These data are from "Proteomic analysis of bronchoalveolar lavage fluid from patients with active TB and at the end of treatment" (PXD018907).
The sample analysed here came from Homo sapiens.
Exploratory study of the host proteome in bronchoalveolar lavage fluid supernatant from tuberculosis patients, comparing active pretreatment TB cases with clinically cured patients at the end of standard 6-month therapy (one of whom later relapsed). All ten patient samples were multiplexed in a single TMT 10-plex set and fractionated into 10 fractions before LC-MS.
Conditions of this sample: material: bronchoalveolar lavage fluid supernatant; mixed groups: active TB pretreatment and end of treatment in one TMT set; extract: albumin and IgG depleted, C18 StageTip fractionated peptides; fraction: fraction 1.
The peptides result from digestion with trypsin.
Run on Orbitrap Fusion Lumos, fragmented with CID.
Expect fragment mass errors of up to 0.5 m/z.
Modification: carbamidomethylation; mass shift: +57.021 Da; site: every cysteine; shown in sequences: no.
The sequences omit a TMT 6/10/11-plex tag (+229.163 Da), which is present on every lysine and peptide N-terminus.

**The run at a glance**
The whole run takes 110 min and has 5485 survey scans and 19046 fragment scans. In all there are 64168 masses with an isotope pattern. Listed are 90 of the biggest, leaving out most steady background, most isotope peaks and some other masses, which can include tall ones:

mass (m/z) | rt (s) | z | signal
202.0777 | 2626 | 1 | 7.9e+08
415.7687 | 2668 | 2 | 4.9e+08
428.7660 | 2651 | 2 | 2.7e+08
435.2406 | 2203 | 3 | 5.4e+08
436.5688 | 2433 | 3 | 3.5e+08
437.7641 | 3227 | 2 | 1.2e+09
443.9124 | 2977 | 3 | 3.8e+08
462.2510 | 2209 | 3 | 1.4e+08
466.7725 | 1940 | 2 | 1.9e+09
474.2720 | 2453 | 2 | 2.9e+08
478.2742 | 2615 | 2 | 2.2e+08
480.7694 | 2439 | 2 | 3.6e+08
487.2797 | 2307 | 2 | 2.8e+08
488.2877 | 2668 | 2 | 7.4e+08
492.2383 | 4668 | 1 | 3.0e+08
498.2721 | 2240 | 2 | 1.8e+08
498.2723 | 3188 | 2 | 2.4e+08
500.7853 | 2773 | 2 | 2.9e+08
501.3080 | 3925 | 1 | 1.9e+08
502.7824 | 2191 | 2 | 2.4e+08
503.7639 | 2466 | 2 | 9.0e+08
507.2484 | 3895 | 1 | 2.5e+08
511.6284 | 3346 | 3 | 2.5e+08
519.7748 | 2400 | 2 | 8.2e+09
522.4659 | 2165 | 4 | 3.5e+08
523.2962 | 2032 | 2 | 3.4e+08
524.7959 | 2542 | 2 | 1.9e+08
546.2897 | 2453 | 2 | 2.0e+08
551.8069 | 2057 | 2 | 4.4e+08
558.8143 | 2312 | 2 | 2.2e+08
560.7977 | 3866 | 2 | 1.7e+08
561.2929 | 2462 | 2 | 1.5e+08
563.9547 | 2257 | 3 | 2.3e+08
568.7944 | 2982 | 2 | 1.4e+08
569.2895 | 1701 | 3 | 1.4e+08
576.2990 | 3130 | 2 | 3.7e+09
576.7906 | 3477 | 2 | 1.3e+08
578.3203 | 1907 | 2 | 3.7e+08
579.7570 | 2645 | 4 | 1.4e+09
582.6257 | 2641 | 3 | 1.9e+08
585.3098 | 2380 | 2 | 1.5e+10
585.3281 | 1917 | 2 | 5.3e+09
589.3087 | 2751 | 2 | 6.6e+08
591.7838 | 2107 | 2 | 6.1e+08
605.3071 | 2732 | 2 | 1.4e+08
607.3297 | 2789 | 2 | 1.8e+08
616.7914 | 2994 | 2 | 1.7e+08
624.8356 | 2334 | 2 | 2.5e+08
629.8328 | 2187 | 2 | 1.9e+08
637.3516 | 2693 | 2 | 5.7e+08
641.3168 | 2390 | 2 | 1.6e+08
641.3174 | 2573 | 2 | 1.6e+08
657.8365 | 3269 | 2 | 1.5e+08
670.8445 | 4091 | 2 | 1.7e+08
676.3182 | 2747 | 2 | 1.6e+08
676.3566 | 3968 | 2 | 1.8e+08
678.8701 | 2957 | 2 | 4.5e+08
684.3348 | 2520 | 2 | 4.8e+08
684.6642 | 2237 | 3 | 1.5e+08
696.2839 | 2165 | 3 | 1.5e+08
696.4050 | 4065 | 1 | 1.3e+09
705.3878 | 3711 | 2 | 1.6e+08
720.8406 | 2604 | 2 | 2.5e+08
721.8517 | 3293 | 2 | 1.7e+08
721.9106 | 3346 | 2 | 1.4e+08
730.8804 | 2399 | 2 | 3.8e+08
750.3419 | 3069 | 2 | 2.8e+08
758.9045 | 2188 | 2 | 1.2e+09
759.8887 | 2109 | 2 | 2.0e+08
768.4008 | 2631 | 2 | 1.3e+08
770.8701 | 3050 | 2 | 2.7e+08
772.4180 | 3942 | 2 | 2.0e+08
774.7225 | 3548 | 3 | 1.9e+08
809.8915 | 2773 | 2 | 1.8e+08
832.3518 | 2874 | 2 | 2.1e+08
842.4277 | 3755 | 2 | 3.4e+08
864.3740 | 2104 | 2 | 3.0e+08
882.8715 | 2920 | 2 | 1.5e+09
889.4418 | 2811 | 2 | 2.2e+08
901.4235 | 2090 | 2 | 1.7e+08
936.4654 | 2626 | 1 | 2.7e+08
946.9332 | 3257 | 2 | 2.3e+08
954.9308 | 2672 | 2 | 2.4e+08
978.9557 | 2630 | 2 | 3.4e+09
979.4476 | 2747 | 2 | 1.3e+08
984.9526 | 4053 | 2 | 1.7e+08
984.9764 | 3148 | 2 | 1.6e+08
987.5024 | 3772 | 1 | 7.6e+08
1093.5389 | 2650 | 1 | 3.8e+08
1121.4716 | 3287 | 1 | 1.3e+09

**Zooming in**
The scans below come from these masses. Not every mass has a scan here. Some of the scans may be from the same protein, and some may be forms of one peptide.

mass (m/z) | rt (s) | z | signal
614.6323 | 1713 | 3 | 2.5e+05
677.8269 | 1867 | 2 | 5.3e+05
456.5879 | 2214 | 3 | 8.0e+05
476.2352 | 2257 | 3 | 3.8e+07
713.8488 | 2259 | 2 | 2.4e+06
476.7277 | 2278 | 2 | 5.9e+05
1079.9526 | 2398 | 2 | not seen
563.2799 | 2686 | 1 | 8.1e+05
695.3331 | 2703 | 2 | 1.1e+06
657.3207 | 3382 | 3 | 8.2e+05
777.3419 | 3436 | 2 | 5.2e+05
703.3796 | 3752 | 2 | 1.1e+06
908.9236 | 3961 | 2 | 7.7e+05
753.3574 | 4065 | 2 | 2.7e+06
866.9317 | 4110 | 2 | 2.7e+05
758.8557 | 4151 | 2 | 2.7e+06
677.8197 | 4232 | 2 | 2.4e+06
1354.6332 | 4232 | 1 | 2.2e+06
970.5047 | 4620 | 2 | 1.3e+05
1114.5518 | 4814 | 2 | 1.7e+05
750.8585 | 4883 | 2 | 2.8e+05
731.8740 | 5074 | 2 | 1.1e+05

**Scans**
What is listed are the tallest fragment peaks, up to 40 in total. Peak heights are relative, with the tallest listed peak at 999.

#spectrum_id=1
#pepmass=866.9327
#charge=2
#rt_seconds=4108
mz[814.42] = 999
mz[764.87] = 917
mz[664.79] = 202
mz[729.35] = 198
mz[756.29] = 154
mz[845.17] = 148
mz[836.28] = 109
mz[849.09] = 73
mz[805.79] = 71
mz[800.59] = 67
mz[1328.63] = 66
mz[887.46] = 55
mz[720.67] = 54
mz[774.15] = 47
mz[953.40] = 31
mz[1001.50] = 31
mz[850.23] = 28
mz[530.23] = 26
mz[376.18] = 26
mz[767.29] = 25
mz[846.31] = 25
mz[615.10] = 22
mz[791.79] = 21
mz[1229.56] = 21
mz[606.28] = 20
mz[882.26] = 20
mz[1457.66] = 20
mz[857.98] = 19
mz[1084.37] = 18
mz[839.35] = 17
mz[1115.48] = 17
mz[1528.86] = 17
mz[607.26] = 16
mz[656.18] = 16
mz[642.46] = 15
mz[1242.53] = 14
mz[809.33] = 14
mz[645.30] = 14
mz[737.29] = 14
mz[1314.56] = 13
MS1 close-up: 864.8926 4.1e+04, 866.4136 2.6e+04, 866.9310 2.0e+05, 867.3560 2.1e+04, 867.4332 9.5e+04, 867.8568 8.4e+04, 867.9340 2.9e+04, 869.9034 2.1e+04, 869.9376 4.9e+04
Peaks accounted for: b3+ +NSV 530.23; b4+ +D 645.30; b6+ +EL 887.46; b7+ +N 1001.50; b8+ +N 1115.48; b9+ +N 1229.56; b10+ +V 1328.63; b11+ +E 1457.66; b5-H2O+ 756.29
Peptide candidates:
- NSVDELNNNVEAVS (90%)
Protein: Fibrinogen beta chain (FGB, P02675)

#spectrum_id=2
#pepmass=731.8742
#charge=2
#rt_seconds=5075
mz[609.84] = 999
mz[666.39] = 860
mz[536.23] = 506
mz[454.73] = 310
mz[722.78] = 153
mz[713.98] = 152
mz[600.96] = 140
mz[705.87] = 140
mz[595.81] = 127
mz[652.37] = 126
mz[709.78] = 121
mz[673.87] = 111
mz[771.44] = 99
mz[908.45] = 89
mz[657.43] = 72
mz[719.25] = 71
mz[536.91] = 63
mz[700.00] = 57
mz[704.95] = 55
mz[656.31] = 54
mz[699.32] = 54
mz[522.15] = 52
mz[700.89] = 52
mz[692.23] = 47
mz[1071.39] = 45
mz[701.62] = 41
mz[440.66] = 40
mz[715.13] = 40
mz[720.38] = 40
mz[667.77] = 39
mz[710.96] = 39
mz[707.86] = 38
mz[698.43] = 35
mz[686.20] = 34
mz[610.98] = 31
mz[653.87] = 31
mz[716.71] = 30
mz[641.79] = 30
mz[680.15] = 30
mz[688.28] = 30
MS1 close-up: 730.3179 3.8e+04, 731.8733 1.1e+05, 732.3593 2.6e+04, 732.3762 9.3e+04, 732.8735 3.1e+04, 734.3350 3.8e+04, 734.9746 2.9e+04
Peaks accounted for: y5+ 692.23; b4+ 656.31; b5+ +D 771.44; b6+ +H 908.45; b6++ 454.73; b7+ +Y 1071.39; b7++ 536.23; b8++ +F 609.84; b9++ +L 666.39; b8-H2O++ 600.96; parent-H2O++ 722.78
Peptide candidates:
- AEPEDHYFLL (99%)
Protein: Actin-related protein 3 (ACTR3, P61158)

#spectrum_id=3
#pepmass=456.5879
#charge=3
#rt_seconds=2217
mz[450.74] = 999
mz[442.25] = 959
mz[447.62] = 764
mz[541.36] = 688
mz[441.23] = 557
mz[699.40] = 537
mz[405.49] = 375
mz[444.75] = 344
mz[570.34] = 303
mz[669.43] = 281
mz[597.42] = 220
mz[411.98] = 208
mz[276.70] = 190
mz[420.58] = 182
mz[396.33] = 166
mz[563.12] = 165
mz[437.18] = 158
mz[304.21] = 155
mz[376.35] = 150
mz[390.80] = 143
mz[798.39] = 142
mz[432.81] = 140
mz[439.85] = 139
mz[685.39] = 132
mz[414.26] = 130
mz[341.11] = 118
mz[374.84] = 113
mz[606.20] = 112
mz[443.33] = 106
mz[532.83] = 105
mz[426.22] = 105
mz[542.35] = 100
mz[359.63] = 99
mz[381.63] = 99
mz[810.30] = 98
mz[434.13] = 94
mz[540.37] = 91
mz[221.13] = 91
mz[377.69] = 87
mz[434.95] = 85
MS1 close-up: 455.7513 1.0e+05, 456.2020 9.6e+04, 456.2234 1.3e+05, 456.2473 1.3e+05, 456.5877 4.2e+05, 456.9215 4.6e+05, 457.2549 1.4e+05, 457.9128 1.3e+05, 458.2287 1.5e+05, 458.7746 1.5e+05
Peaks accounted for: y2+ +ER 304.21; y3+ +H 441.23; y3++ 221.13; y4+ +E 570.34; y5+ +E 699.40; b2+ +LV 442.25; b3+ +V 541.36; b4+ +Q 669.43; b5+ +E 798.39; b7++ +EH 532.83; b8++ +E 597.42; b5-H2O++ 390.80; y6+++ or y4-H2O++ 276.70; y6++ or a2+ 414.26; parent-H2O+++ 450.74; b2+ isotope 443.33; b3+ isotope 542.35
Peptide candidates:
- LVVQEEHER (99%)
Protein: Ras GTPase-activating-like protein IQGAP1 (IQGAP1, P46940)

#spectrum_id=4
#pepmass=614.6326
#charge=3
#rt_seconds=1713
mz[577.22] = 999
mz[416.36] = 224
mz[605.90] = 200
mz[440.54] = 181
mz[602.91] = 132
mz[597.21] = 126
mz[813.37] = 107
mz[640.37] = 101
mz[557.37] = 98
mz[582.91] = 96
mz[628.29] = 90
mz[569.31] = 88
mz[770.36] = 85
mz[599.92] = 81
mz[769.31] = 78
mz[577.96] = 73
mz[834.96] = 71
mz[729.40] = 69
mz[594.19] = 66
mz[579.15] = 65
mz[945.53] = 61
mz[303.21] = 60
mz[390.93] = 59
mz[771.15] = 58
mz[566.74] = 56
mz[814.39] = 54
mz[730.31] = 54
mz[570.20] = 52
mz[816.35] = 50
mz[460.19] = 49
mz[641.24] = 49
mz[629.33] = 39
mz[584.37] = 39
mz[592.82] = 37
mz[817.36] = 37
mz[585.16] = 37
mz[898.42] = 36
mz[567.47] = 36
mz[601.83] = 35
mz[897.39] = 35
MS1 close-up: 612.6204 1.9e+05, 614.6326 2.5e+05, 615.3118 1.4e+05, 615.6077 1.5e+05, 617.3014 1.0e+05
Peaks accounted for: y2+ +QR 303.21; y4+ +EH 569.31; y5+ +A 640.37; y6+ +E 769.31; y7+ +Q 897.39; b2+ +ET 460.19; b3+ +P 557.37; b5+ +AT 729.40; b6+ +S 816.35; b7+ +E 945.53; b9++ +QE 601.83; b12++ +AEH 770.36; b9-H2O++ 592.82; b4+ or b10-H2O++ 628.29; y5+ isotope 641.24
Peptide candidates:
- ETPATSEQEAEHQR (99%)
Protein: Ras GTPase-activating-like protein IQGAP1 (IQGAP1, P46940)

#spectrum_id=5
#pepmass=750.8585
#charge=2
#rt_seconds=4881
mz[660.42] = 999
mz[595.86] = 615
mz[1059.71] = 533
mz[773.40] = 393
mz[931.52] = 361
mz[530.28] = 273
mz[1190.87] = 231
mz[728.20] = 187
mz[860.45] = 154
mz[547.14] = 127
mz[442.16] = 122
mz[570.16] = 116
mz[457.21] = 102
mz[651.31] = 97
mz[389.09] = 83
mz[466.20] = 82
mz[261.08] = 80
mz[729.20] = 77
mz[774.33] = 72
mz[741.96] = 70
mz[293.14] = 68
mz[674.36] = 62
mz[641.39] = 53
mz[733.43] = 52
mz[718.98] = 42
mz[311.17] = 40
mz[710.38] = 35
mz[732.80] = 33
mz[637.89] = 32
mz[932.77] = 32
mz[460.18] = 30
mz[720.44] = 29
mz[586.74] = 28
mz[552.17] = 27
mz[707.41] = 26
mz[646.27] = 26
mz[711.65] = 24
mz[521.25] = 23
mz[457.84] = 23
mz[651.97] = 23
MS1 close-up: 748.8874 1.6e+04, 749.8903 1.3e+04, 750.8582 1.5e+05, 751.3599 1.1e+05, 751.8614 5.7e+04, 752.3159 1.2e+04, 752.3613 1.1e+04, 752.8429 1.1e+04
Peaks accounted for: y2+ +EY 311.17; y3+ +M 442.16; y4+ +Q 570.16; y5+ +A 641.39; y6+ +S 728.20; b4+ 674.36; b5+ +V 773.40; b6+ +S 860.45; b7+ +A 931.52; b8+ +Q 1059.71; y2-H2O+ 293.14; y4-H2O+ 552.17; y6-H2O+ 710.38; a4+ 646.27; parent-H2O++ 741.96; y6+ isotope 729.20; b5+ isotope 774.33
Peptide candidates:
- LESDVSAQMEY (99%)
Protein: Fibrinogen beta chain (FGB, P02675)

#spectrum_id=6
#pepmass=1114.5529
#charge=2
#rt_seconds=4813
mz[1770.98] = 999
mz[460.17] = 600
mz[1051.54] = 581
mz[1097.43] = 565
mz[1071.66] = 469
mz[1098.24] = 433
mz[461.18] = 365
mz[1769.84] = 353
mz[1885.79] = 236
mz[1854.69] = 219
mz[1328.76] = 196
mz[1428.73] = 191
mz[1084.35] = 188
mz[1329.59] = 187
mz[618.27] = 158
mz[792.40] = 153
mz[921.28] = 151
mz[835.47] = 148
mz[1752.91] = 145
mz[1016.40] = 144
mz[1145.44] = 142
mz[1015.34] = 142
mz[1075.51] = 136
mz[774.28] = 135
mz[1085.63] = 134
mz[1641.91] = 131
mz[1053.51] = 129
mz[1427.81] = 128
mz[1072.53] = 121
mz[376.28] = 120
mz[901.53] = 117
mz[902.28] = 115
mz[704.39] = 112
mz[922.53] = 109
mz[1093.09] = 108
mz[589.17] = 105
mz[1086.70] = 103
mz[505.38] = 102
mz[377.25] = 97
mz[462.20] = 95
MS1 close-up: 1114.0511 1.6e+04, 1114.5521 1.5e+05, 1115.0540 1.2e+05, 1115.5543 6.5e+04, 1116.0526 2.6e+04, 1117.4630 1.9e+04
Peaks accounted for: y1+ +K 376.28; y2+ +E 505.38; y3+ +L 618.27; y6+ +SSE 921.28; y7+ +Y 1084.35; b2+ +DN[Deamidated] 460.17; b3+ +E 589.17; b6+ +NVV 901.53; b7+ +N 1015.34; a5+ 774.28
Peptide candidates:
- DN[Deamidated]ENVVNEYSSELEK (70%)
- DNENVVN[Deamidated]EYSSELEK (20%)
Protein: Fibrinogen beta chain (FGB, P02675)

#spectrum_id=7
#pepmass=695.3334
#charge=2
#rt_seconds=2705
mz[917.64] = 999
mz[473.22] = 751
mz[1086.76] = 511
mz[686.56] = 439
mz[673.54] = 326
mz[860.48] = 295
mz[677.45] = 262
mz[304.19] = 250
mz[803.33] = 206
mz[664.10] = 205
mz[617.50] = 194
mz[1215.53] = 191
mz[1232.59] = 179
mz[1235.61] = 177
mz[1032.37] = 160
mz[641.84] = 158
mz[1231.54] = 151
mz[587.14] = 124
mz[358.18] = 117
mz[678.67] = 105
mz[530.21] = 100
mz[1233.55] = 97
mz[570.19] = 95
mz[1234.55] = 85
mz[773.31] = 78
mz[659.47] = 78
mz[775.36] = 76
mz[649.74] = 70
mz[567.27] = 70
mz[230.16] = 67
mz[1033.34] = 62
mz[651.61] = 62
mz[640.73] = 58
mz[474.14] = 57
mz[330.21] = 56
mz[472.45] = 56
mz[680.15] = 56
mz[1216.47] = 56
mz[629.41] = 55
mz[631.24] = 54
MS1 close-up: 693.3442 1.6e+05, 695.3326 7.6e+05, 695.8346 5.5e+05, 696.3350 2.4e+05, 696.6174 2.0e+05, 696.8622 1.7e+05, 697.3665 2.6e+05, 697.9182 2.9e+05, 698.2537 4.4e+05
Peaks accounted for: y2+ +ER 304.19; y5+ +GPE 587.14; y6+ +W 773.31; y9+ +N[Deamidated]GS 1032.37; b1+ +Q 358.18; b2+ +N[Deamidated] 473.22; b5+ +GSW 803.33; b9+ 1215.53; y5-NH3+ 570.19; a1+ 330.21; a5+ 775.36; y4+ or b3+ 530.21; y7+ or b6+ 860.48; parent-H2O++ 686.56; b2+ isotope 474.14; y9+ isotope 1033.34; b9+ isotope 1216.47
Peptide candidates:
- QN[Deamidated]GSWGPEER (99%)
Protein: Galectin-9 (LGALS9, O00182)

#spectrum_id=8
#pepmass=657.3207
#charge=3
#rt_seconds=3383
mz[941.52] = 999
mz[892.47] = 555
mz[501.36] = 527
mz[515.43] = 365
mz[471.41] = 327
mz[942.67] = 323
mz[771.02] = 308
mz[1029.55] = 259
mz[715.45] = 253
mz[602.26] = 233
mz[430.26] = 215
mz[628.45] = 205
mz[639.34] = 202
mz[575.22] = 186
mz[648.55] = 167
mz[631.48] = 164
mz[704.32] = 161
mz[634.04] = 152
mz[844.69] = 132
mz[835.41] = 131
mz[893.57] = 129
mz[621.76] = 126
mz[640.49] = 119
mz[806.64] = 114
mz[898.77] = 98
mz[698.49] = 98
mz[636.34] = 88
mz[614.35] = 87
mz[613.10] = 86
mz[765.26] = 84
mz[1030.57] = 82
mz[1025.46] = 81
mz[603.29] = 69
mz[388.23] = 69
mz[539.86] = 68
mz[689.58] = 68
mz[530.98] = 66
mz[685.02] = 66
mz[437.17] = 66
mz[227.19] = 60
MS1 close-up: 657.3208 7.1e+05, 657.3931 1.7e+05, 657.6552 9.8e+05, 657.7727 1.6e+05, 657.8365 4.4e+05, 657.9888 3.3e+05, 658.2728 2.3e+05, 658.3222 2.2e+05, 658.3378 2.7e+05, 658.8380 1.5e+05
Peaks accounted for: y4+ 430.26; y6+ +GD 602.26; y7+ +I 715.45; y9+ +PE 941.52; y9++ 471.41; y10++ +H 539.86; y12++ +MG 634.04; y13++ +E 698.49; b3+ +TED 575.22; b4+ +E 704.32; b5+ +M 835.41; b6+ +G 892.47; b7+ +H 1029.55; b7++ 515.43; b9++ +PE 628.45; b10++ +I 685.02; b12++ +GD 771.02; b13++ +A 806.64; b15++ +IA 898.77; y10-H2O++ 530.98; y13-H2O++ 689.58; y6+ isotope 603.29; b6+ isotope 893.57; y9+ isotope 942.67; b7+ isotope 1030.57
Peptide candidates:
- TEDEMGHPEIGDAIAR (99%)
Protein: Farnesyl pyrophosphate synthase (FDPS, P14324)

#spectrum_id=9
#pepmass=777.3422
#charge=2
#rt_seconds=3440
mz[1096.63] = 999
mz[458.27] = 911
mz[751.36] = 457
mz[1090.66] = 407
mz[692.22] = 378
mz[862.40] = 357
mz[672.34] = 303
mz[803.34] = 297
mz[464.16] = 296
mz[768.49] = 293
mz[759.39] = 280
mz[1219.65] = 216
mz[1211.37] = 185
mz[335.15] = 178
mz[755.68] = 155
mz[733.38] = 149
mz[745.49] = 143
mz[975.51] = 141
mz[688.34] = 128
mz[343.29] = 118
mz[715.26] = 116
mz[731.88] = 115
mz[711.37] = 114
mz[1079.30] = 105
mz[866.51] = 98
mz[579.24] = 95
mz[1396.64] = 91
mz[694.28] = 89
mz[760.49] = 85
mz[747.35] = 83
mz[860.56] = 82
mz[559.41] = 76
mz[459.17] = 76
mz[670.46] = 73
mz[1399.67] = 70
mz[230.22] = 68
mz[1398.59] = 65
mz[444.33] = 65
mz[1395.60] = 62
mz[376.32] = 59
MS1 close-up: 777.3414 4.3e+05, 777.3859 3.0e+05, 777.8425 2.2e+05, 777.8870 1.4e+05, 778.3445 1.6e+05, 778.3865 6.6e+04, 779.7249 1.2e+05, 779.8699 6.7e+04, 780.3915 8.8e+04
Peaks accounted for: y2+ +CR 335.15; y3+ +E 464.16; y4+ +D 579.24; y5+ +I 692.22; y8+ +CED 1096.63; y9+ +N[Deamidated] 1211.37; b1+ +L 343.29; b2+ +N[Deamidated] 458.27; b4+ +CE 747.35; b5+ +D 862.40; b6+ +I 975.51; b7+ +D 1090.66; b8+ +E 1219.65; y8-NH3+ 1079.30; parent-H2O++ 768.49; b2+ isotope 459.17
Peptide candidates:
- LN[Deamidated]CEDIDECR (99%)
Protein: EGF-containing fibulin-like extracellular matrix protein 1 (EFEMP1, Q12805)

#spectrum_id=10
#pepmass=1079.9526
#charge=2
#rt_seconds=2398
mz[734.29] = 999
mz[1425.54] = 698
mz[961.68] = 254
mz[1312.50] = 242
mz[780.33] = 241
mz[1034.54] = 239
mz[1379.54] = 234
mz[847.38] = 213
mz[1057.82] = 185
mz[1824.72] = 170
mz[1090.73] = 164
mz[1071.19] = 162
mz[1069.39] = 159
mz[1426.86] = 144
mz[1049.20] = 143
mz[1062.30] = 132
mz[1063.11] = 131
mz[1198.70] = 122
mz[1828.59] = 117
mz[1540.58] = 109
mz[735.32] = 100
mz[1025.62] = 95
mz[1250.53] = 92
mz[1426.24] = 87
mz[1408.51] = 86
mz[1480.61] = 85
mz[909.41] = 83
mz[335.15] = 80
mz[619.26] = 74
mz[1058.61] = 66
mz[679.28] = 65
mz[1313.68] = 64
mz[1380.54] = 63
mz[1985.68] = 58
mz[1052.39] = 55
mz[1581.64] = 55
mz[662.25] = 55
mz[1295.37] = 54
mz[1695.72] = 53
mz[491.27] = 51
Peaks accounted for: y2+ +CR 335.15; y5+ +TNE 679.28; y6+ +T 780.33; y7+ +E 909.41; y8+ +C 1069.39; y10+ +NE 1312.50; y11+ +I 1425.54; y12+ +D 1540.58; y14+ +CQ 1828.59; b2+ +TC 491.27; b3+ +Q 619.26; b4+ +D 734.29; b5+ +I 847.38; b8+ +NEC 1250.53; b9+ +E 1379.54; b10+ +T 1480.61; b11+ +T 1581.64; b12+ +N 1695.72; b13+ +E 1824.72; y5-NH3+ 662.25; y8-NH3+ 1052.39; y10-NH3+ 1295.37; y11-NH3+ 1408.51; parent-H2O++ 1071.19; b4+ isotope 735.32; y10+ isotope 1313.68; b9+ isotope 1380.54
Peptide candidates:
- TCQDINECETTNECR (99%)
Protein: EGF-containing fibulin-like extracellular matrix protein 1 (EFEMP1, Q12805)

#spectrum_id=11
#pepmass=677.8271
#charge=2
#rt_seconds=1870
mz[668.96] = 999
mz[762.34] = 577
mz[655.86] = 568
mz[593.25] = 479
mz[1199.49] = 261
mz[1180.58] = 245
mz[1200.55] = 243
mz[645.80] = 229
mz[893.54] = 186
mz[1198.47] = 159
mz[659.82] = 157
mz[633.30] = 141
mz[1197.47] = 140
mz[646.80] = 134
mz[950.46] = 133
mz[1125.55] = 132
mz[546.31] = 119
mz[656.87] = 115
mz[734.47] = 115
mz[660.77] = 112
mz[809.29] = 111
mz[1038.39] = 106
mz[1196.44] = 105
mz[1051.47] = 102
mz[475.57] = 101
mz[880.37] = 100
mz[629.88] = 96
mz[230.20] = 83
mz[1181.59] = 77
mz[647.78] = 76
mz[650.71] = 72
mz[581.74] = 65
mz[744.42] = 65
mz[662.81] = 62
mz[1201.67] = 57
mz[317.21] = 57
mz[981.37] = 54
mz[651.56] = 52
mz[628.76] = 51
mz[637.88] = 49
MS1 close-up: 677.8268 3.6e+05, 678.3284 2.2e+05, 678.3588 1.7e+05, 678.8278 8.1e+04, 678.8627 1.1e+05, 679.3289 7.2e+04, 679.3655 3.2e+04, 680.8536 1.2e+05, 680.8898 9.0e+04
Peaks accounted for: y5+ 593.25; y7+ +SE 809.29; y8+ +A 880.37; y9+ +T 981.37; y10+ +G 1038.39; b1+ +S 317.21; b4+ +GTA 546.31; b5+ +S 633.30; b6+ +E 762.34; b7+ +M 893.54; b8+ +G 950.46; b9+ +T 1051.47; b10+ +E 1180.58; b6-H2O+ 744.42; parent-H2O++ 668.96; b10+ isotope 1181.59
Peptide candidates:
- SGTASEMGTER (99%)
Protein: Protein HEG homolog 1 (HEG1, Q9ULI3)

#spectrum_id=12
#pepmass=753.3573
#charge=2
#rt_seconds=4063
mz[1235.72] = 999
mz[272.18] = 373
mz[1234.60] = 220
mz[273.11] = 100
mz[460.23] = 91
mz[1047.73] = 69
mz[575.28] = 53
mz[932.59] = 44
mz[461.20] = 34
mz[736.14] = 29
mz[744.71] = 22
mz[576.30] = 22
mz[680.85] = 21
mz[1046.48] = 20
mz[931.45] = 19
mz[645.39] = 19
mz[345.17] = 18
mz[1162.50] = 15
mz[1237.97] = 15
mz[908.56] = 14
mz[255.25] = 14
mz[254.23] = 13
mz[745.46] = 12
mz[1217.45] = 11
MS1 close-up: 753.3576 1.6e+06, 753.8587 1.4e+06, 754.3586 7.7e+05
Peaks accounted for: y2+ +PR 272.18; y9+ 1046.48; b1+ +D 345.17; b2+ +N[Deamidated] 460.23; b9+ 1234.60; b2+ isotope 461.20
Peptide candidates:
- DN[Deamidated]DGWLTSDPR (90%)
Protein: Fibrinogen beta chain (FGB, P02675)

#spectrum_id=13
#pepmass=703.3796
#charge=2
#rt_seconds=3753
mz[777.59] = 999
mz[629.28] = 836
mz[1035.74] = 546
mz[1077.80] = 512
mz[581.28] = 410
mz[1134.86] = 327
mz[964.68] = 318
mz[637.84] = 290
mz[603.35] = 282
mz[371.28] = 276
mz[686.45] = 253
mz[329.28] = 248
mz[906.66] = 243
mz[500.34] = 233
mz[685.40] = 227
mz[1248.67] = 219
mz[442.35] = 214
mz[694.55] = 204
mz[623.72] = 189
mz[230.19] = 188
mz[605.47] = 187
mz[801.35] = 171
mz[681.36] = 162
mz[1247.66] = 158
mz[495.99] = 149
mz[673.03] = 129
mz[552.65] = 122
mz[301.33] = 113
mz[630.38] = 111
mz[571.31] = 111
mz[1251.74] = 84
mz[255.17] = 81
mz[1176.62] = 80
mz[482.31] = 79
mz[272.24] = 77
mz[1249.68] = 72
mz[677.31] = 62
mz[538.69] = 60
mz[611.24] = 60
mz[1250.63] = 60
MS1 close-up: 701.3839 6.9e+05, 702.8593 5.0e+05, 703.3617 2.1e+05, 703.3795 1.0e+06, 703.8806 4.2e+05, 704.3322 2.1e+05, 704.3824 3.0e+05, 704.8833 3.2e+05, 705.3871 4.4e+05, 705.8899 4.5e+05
Peaks accounted for: y2+ +PR 272.24; y3+ +V 371.28; y4+ +E 500.34; y5+ +E 629.28; y7+ +GD 801.35; y8+ +Y 964.68; y9+ +L 1077.80; b1+ +V 329.28; b2+ +L 442.35; b3+ +Y 605.47; b5+ +GD 777.59; b6+ +E 906.66; b7+ +E 1035.74; b8+ +V 1134.86; y2-NH3+ 255.17; y4-H2O+ 482.31; y5-H2O+ 611.24; a1+ 301.33; parent-H2O++ 694.55; y5+ isotope 630.38
Peptide candidates:
- VLYGDEEVPR (99%)
Protein: Filamin-A (FLNA, P21333)

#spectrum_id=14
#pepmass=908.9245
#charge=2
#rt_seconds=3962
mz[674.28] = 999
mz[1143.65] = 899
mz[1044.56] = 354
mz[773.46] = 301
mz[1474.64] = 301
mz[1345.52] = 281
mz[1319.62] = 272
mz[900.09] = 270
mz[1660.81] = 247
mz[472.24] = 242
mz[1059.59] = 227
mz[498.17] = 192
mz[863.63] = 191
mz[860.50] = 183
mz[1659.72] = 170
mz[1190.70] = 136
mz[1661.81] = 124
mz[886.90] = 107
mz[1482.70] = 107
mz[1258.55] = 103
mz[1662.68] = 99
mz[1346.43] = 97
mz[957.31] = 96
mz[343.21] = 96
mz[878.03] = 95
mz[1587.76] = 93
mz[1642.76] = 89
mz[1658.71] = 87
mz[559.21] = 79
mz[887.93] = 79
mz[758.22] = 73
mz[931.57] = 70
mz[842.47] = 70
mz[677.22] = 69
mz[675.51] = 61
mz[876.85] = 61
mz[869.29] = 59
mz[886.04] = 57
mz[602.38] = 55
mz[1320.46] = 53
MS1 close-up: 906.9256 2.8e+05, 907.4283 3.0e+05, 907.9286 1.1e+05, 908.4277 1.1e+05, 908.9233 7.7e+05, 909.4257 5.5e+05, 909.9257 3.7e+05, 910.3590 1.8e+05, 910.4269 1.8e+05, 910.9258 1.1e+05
Compared with scan 5, this peptide measures about 316.13 Da heavier. Shared peaks include that scan's b4+, b5+, b6+, b7+ and b8+. Shifted by that mass: scan 5's y3+ to 758.22 (y5+ here), y5+ to 957.31 (y7+ here), y6+ to 1044.56 (y8+ here).
Peaks accounted for: y3+ +YCR 498.17; y5+ +ME 758.22; y7+ +AQ 957.31; y8+ +S 1044.56; y9+ +V 1143.65; y10+ +D 1258.55; y11+ +S 1345.52; y12+ +E 1474.64; b1+ +L 343.21; b2+ +E 472.24; b3+ +S 559.21; b4+ +D 674.28; b5+ +V 773.46; b6+ +S 860.50; b7+ +A 931.57; b8+ +Q 1059.59; b9+ +M 1190.70; b10+ +E 1319.62; b11+ +Y 1482.70; b12+ +C 1642.76; y6-NH3+ 869.29; b6-H2O+ 842.47; parent-H2O++ 900.09; b10+ isotope 1320.46; y11+ isotope 1346.43
Peptide candidates:
- LESDVSAQMEYCR (99%)
Protein: Fibrinogen beta chain (FGB, P02675)

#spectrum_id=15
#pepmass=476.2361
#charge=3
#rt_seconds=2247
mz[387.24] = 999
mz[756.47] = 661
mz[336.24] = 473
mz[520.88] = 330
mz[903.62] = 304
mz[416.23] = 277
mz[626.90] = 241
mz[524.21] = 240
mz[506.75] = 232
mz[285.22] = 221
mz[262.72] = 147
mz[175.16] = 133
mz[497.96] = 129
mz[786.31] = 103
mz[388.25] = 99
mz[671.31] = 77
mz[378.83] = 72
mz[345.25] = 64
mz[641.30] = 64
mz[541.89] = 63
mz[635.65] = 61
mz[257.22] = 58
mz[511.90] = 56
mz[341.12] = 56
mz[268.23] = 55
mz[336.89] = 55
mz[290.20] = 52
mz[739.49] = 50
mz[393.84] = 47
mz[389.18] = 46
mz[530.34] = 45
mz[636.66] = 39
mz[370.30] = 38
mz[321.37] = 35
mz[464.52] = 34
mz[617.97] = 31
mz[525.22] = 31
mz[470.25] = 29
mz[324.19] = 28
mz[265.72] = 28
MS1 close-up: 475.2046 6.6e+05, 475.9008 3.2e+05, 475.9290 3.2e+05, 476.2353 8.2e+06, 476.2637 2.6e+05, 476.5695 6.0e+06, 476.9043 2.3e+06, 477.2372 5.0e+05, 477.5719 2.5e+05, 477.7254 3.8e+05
Peaks accounted for: y1+ +R 175.16; y2+ +D 290.20; y3+ +P 387.24; y4+ +H 524.21; y5+ +F 671.31; y5++ 336.24; y6+ +D 786.31; y6++ 393.84; y9++ +APQ 541.89; b1+ +D 345.25; b2+ +A 416.23; b4+ +PQ 641.30; b5+ +D 756.47; b5++ 378.83; b6+ +F 903.62; b7++ +H 520.88; b9++ +PD 626.90; b7-H2O++ 511.90; y4++ or y6+++ 262.72; y4+ isotope 525.22
Peptide candidates:
- DAPQDFHPDR (99%)
Protein: Filamin-A (FLNA, P21333)

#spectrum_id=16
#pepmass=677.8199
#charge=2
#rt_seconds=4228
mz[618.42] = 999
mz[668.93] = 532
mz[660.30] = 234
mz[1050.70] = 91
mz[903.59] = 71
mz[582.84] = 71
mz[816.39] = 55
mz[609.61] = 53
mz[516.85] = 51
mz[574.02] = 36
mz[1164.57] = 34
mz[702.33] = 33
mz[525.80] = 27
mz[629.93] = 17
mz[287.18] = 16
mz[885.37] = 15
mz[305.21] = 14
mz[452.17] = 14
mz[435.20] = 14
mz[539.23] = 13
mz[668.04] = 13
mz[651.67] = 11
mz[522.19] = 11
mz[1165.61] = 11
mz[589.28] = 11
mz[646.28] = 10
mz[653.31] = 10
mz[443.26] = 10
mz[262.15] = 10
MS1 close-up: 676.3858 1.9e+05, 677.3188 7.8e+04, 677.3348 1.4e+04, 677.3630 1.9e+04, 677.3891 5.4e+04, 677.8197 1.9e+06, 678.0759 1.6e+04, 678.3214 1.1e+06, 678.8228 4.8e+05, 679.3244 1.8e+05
Peaks accounted for: b3+ +EDD 589.28; b4+ +L 702.33; b5+ +N 816.39; b6+ +S 903.59; b7+ +F 1050.70; b8+ +N 1164.57; parent-H2O++ 668.93; b8+ isotope 1165.61
Peptide candidates:
- EDDLNSFNAT (99%)
Protein: Leukotriene A-4 hydrolase (LTA4H, P09960)

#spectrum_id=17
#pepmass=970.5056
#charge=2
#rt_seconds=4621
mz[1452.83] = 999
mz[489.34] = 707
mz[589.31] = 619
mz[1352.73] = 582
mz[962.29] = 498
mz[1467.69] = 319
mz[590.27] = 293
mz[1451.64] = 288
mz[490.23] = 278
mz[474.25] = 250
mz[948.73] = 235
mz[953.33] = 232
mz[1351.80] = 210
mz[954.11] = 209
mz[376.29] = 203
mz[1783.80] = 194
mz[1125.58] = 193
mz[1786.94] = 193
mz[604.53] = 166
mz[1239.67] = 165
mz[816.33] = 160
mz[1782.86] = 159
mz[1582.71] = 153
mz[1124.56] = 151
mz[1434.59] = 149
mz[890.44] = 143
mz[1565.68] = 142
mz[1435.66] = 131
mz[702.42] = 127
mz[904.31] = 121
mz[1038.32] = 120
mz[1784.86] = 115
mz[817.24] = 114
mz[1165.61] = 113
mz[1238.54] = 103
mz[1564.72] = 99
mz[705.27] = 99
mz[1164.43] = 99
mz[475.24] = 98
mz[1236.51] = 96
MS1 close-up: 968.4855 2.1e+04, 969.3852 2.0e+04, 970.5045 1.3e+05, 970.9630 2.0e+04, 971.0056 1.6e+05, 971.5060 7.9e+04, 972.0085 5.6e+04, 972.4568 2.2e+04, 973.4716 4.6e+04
Against scan 16, the neutral mass is about 585.37 Da heavier. Shared peaks include that scan's b3+, b4+, b5+ and b8+.
Peaks accounted for: y1+ +K 376.29; y2+ +L 489.34; y3+ +D 604.53; y6+ +NAT 890.44; y8+ +SF 1124.56; y9+ +N 1238.54; y10+ +L 1351.80; b2+ +ED 474.25; b3+ +D 589.31; b4+ +L 702.42; b5+ +N 816.33; b8+ +SFN 1164.43; b11+ +ATD 1451.64; b12+ +L 1564.72; b11-NH3+ 1434.59; b2+ isotope 475.24; y2+ isotope 490.23; b3+ isotope 590.27; b11-NH3+ isotope 1435.66
Peptide candidates:
- EDDLNSFNATDLK (99%)
Protein: Leukotriene A-4 hydrolase (LTA4H, P09960)

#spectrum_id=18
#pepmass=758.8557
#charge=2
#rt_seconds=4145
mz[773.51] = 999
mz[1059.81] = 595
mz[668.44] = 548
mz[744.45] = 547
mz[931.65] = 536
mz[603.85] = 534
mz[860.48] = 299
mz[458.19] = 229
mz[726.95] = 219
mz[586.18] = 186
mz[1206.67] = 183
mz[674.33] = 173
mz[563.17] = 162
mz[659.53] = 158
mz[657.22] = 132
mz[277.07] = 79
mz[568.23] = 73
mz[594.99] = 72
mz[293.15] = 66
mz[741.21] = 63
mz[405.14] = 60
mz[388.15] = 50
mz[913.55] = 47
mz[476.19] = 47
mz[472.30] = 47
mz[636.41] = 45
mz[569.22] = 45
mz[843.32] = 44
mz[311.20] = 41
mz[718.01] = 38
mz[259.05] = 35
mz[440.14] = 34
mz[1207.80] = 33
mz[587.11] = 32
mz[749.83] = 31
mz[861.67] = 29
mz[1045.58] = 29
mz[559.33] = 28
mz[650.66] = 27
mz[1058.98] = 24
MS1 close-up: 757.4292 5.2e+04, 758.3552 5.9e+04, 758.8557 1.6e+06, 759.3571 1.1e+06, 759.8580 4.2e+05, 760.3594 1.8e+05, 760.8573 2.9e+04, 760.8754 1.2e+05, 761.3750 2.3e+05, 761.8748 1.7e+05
Against scan 5, the neutral mass is about 15.99 Da heavier. The peaks in common include scan 5's b4+, b5+, b6+, b7+, b8+ and y2+. Shifted by that mass: scan 5's y3+ to 458.19, y4+ to 586.18, y5+ to 657.22, y6+ to 744.45.
Peaks accounted for: y2+ +EY 311.20; y3+ +M[Oxidation] 458.19; y4+ +Q 586.18; y5+ +A 657.22; y6+ +S 744.45; y7+ +V 843.32; y9+ +SD 1045.58; b2+ +LE 472.30; b3+ +S 559.33; b4+ +D 674.33; b5+ +V 773.51; b6+ +S 860.48; b7+ +A 931.65; b8+ +Q 1059.81; b9+ +M[Oxidation] 1206.67; y2-H2O+ 293.15; y3-H2O+ 440.14; y4-H2O+ 568.23; b7-H2O+ 913.55; parent-H2O++ 749.83; y4+ isotope 587.11; b6+ isotope 861.67; b9+ isotope 1207.80
Peptide candidates:
- LESDVSAQM[Oxidation]EY (99%)
Protein: Fibrinogen beta chain (FGB, P02675)

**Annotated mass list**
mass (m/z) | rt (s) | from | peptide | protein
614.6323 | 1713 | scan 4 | ETPATSEQEAEHQR | IQGAP1
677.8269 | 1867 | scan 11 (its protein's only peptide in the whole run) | SGTASEMGTER | HEG1 (rests on one peptide)
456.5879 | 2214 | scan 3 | LVVQEEHER | IQGAP1
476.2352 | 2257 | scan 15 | DAPQDFHPDR | FLNA
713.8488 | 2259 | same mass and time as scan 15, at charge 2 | DAPQDFHPDR | FLNA
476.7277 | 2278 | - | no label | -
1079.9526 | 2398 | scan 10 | TCQDINECETTNECR | EFEMP1
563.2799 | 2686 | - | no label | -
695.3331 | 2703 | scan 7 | QN[Deamidated]GSWGPEER | LGALS9
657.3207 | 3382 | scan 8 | TEDEMGHPEIGDAIAR | FDPS
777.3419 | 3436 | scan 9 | LN[Deamidated]CEDIDECR | EFEMP1
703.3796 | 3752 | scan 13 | VLYGDEEVPR | FLNA
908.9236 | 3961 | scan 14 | LESDVSAQMEYCR | FGB
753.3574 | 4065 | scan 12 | DN[Deamidated]DGWLTSDPR | FGB
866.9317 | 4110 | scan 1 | NSVDELNNNVEAVS | FGB
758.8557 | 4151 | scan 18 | LESDVSAQM[Oxidation]EY | FGB
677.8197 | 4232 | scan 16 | EDDLNSFNAT | LTA4H
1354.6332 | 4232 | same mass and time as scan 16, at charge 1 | EDDLNSFNAT | LTA4H
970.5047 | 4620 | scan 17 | EDDLNSFNATDLK | LTA4H
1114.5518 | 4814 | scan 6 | DN[Deamidated]ENVVNEYSSELEK (site uncertain) | FGB
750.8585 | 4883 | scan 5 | LESDVSAQMEY | FGB
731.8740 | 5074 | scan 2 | AEPEDHYFLL | ACTR3

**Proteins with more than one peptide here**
- Scans 1, 5, 6, 12, 14 and 18: 5 peptides of Fibrinogen beta chain (FGB, P02675). These scans cover residues 125-138, 164-178, 212-224 and 411-421 of its 491 residues.
- Scans 3 and 4: 2 peptides of Ras GTPase-activating-like protein IQGAP1 (IQGAP1, P46940). These scans cover residues 530-538 and 1409-1422 of its 1657 residues.
- Scans 9 and 10: 2 peptides of EGF-containing fibulin-like extracellular matrix protein 1 (EFEMP1, Q12805). These scans cover residues 290-299 and 331-345 of its 493 residues.
- Scans 13 and 15: 2 peptides of Filamin-A (FLNA, P21333). These scans cover residues 665-674 and 1523-1532 of its 2647 residues.
- Scans 16 and 17: 2 peptides of Leukotriene A-4 hydrolase (LTA4H, P09960). These scans cover residues 481-493 of its 611 residues.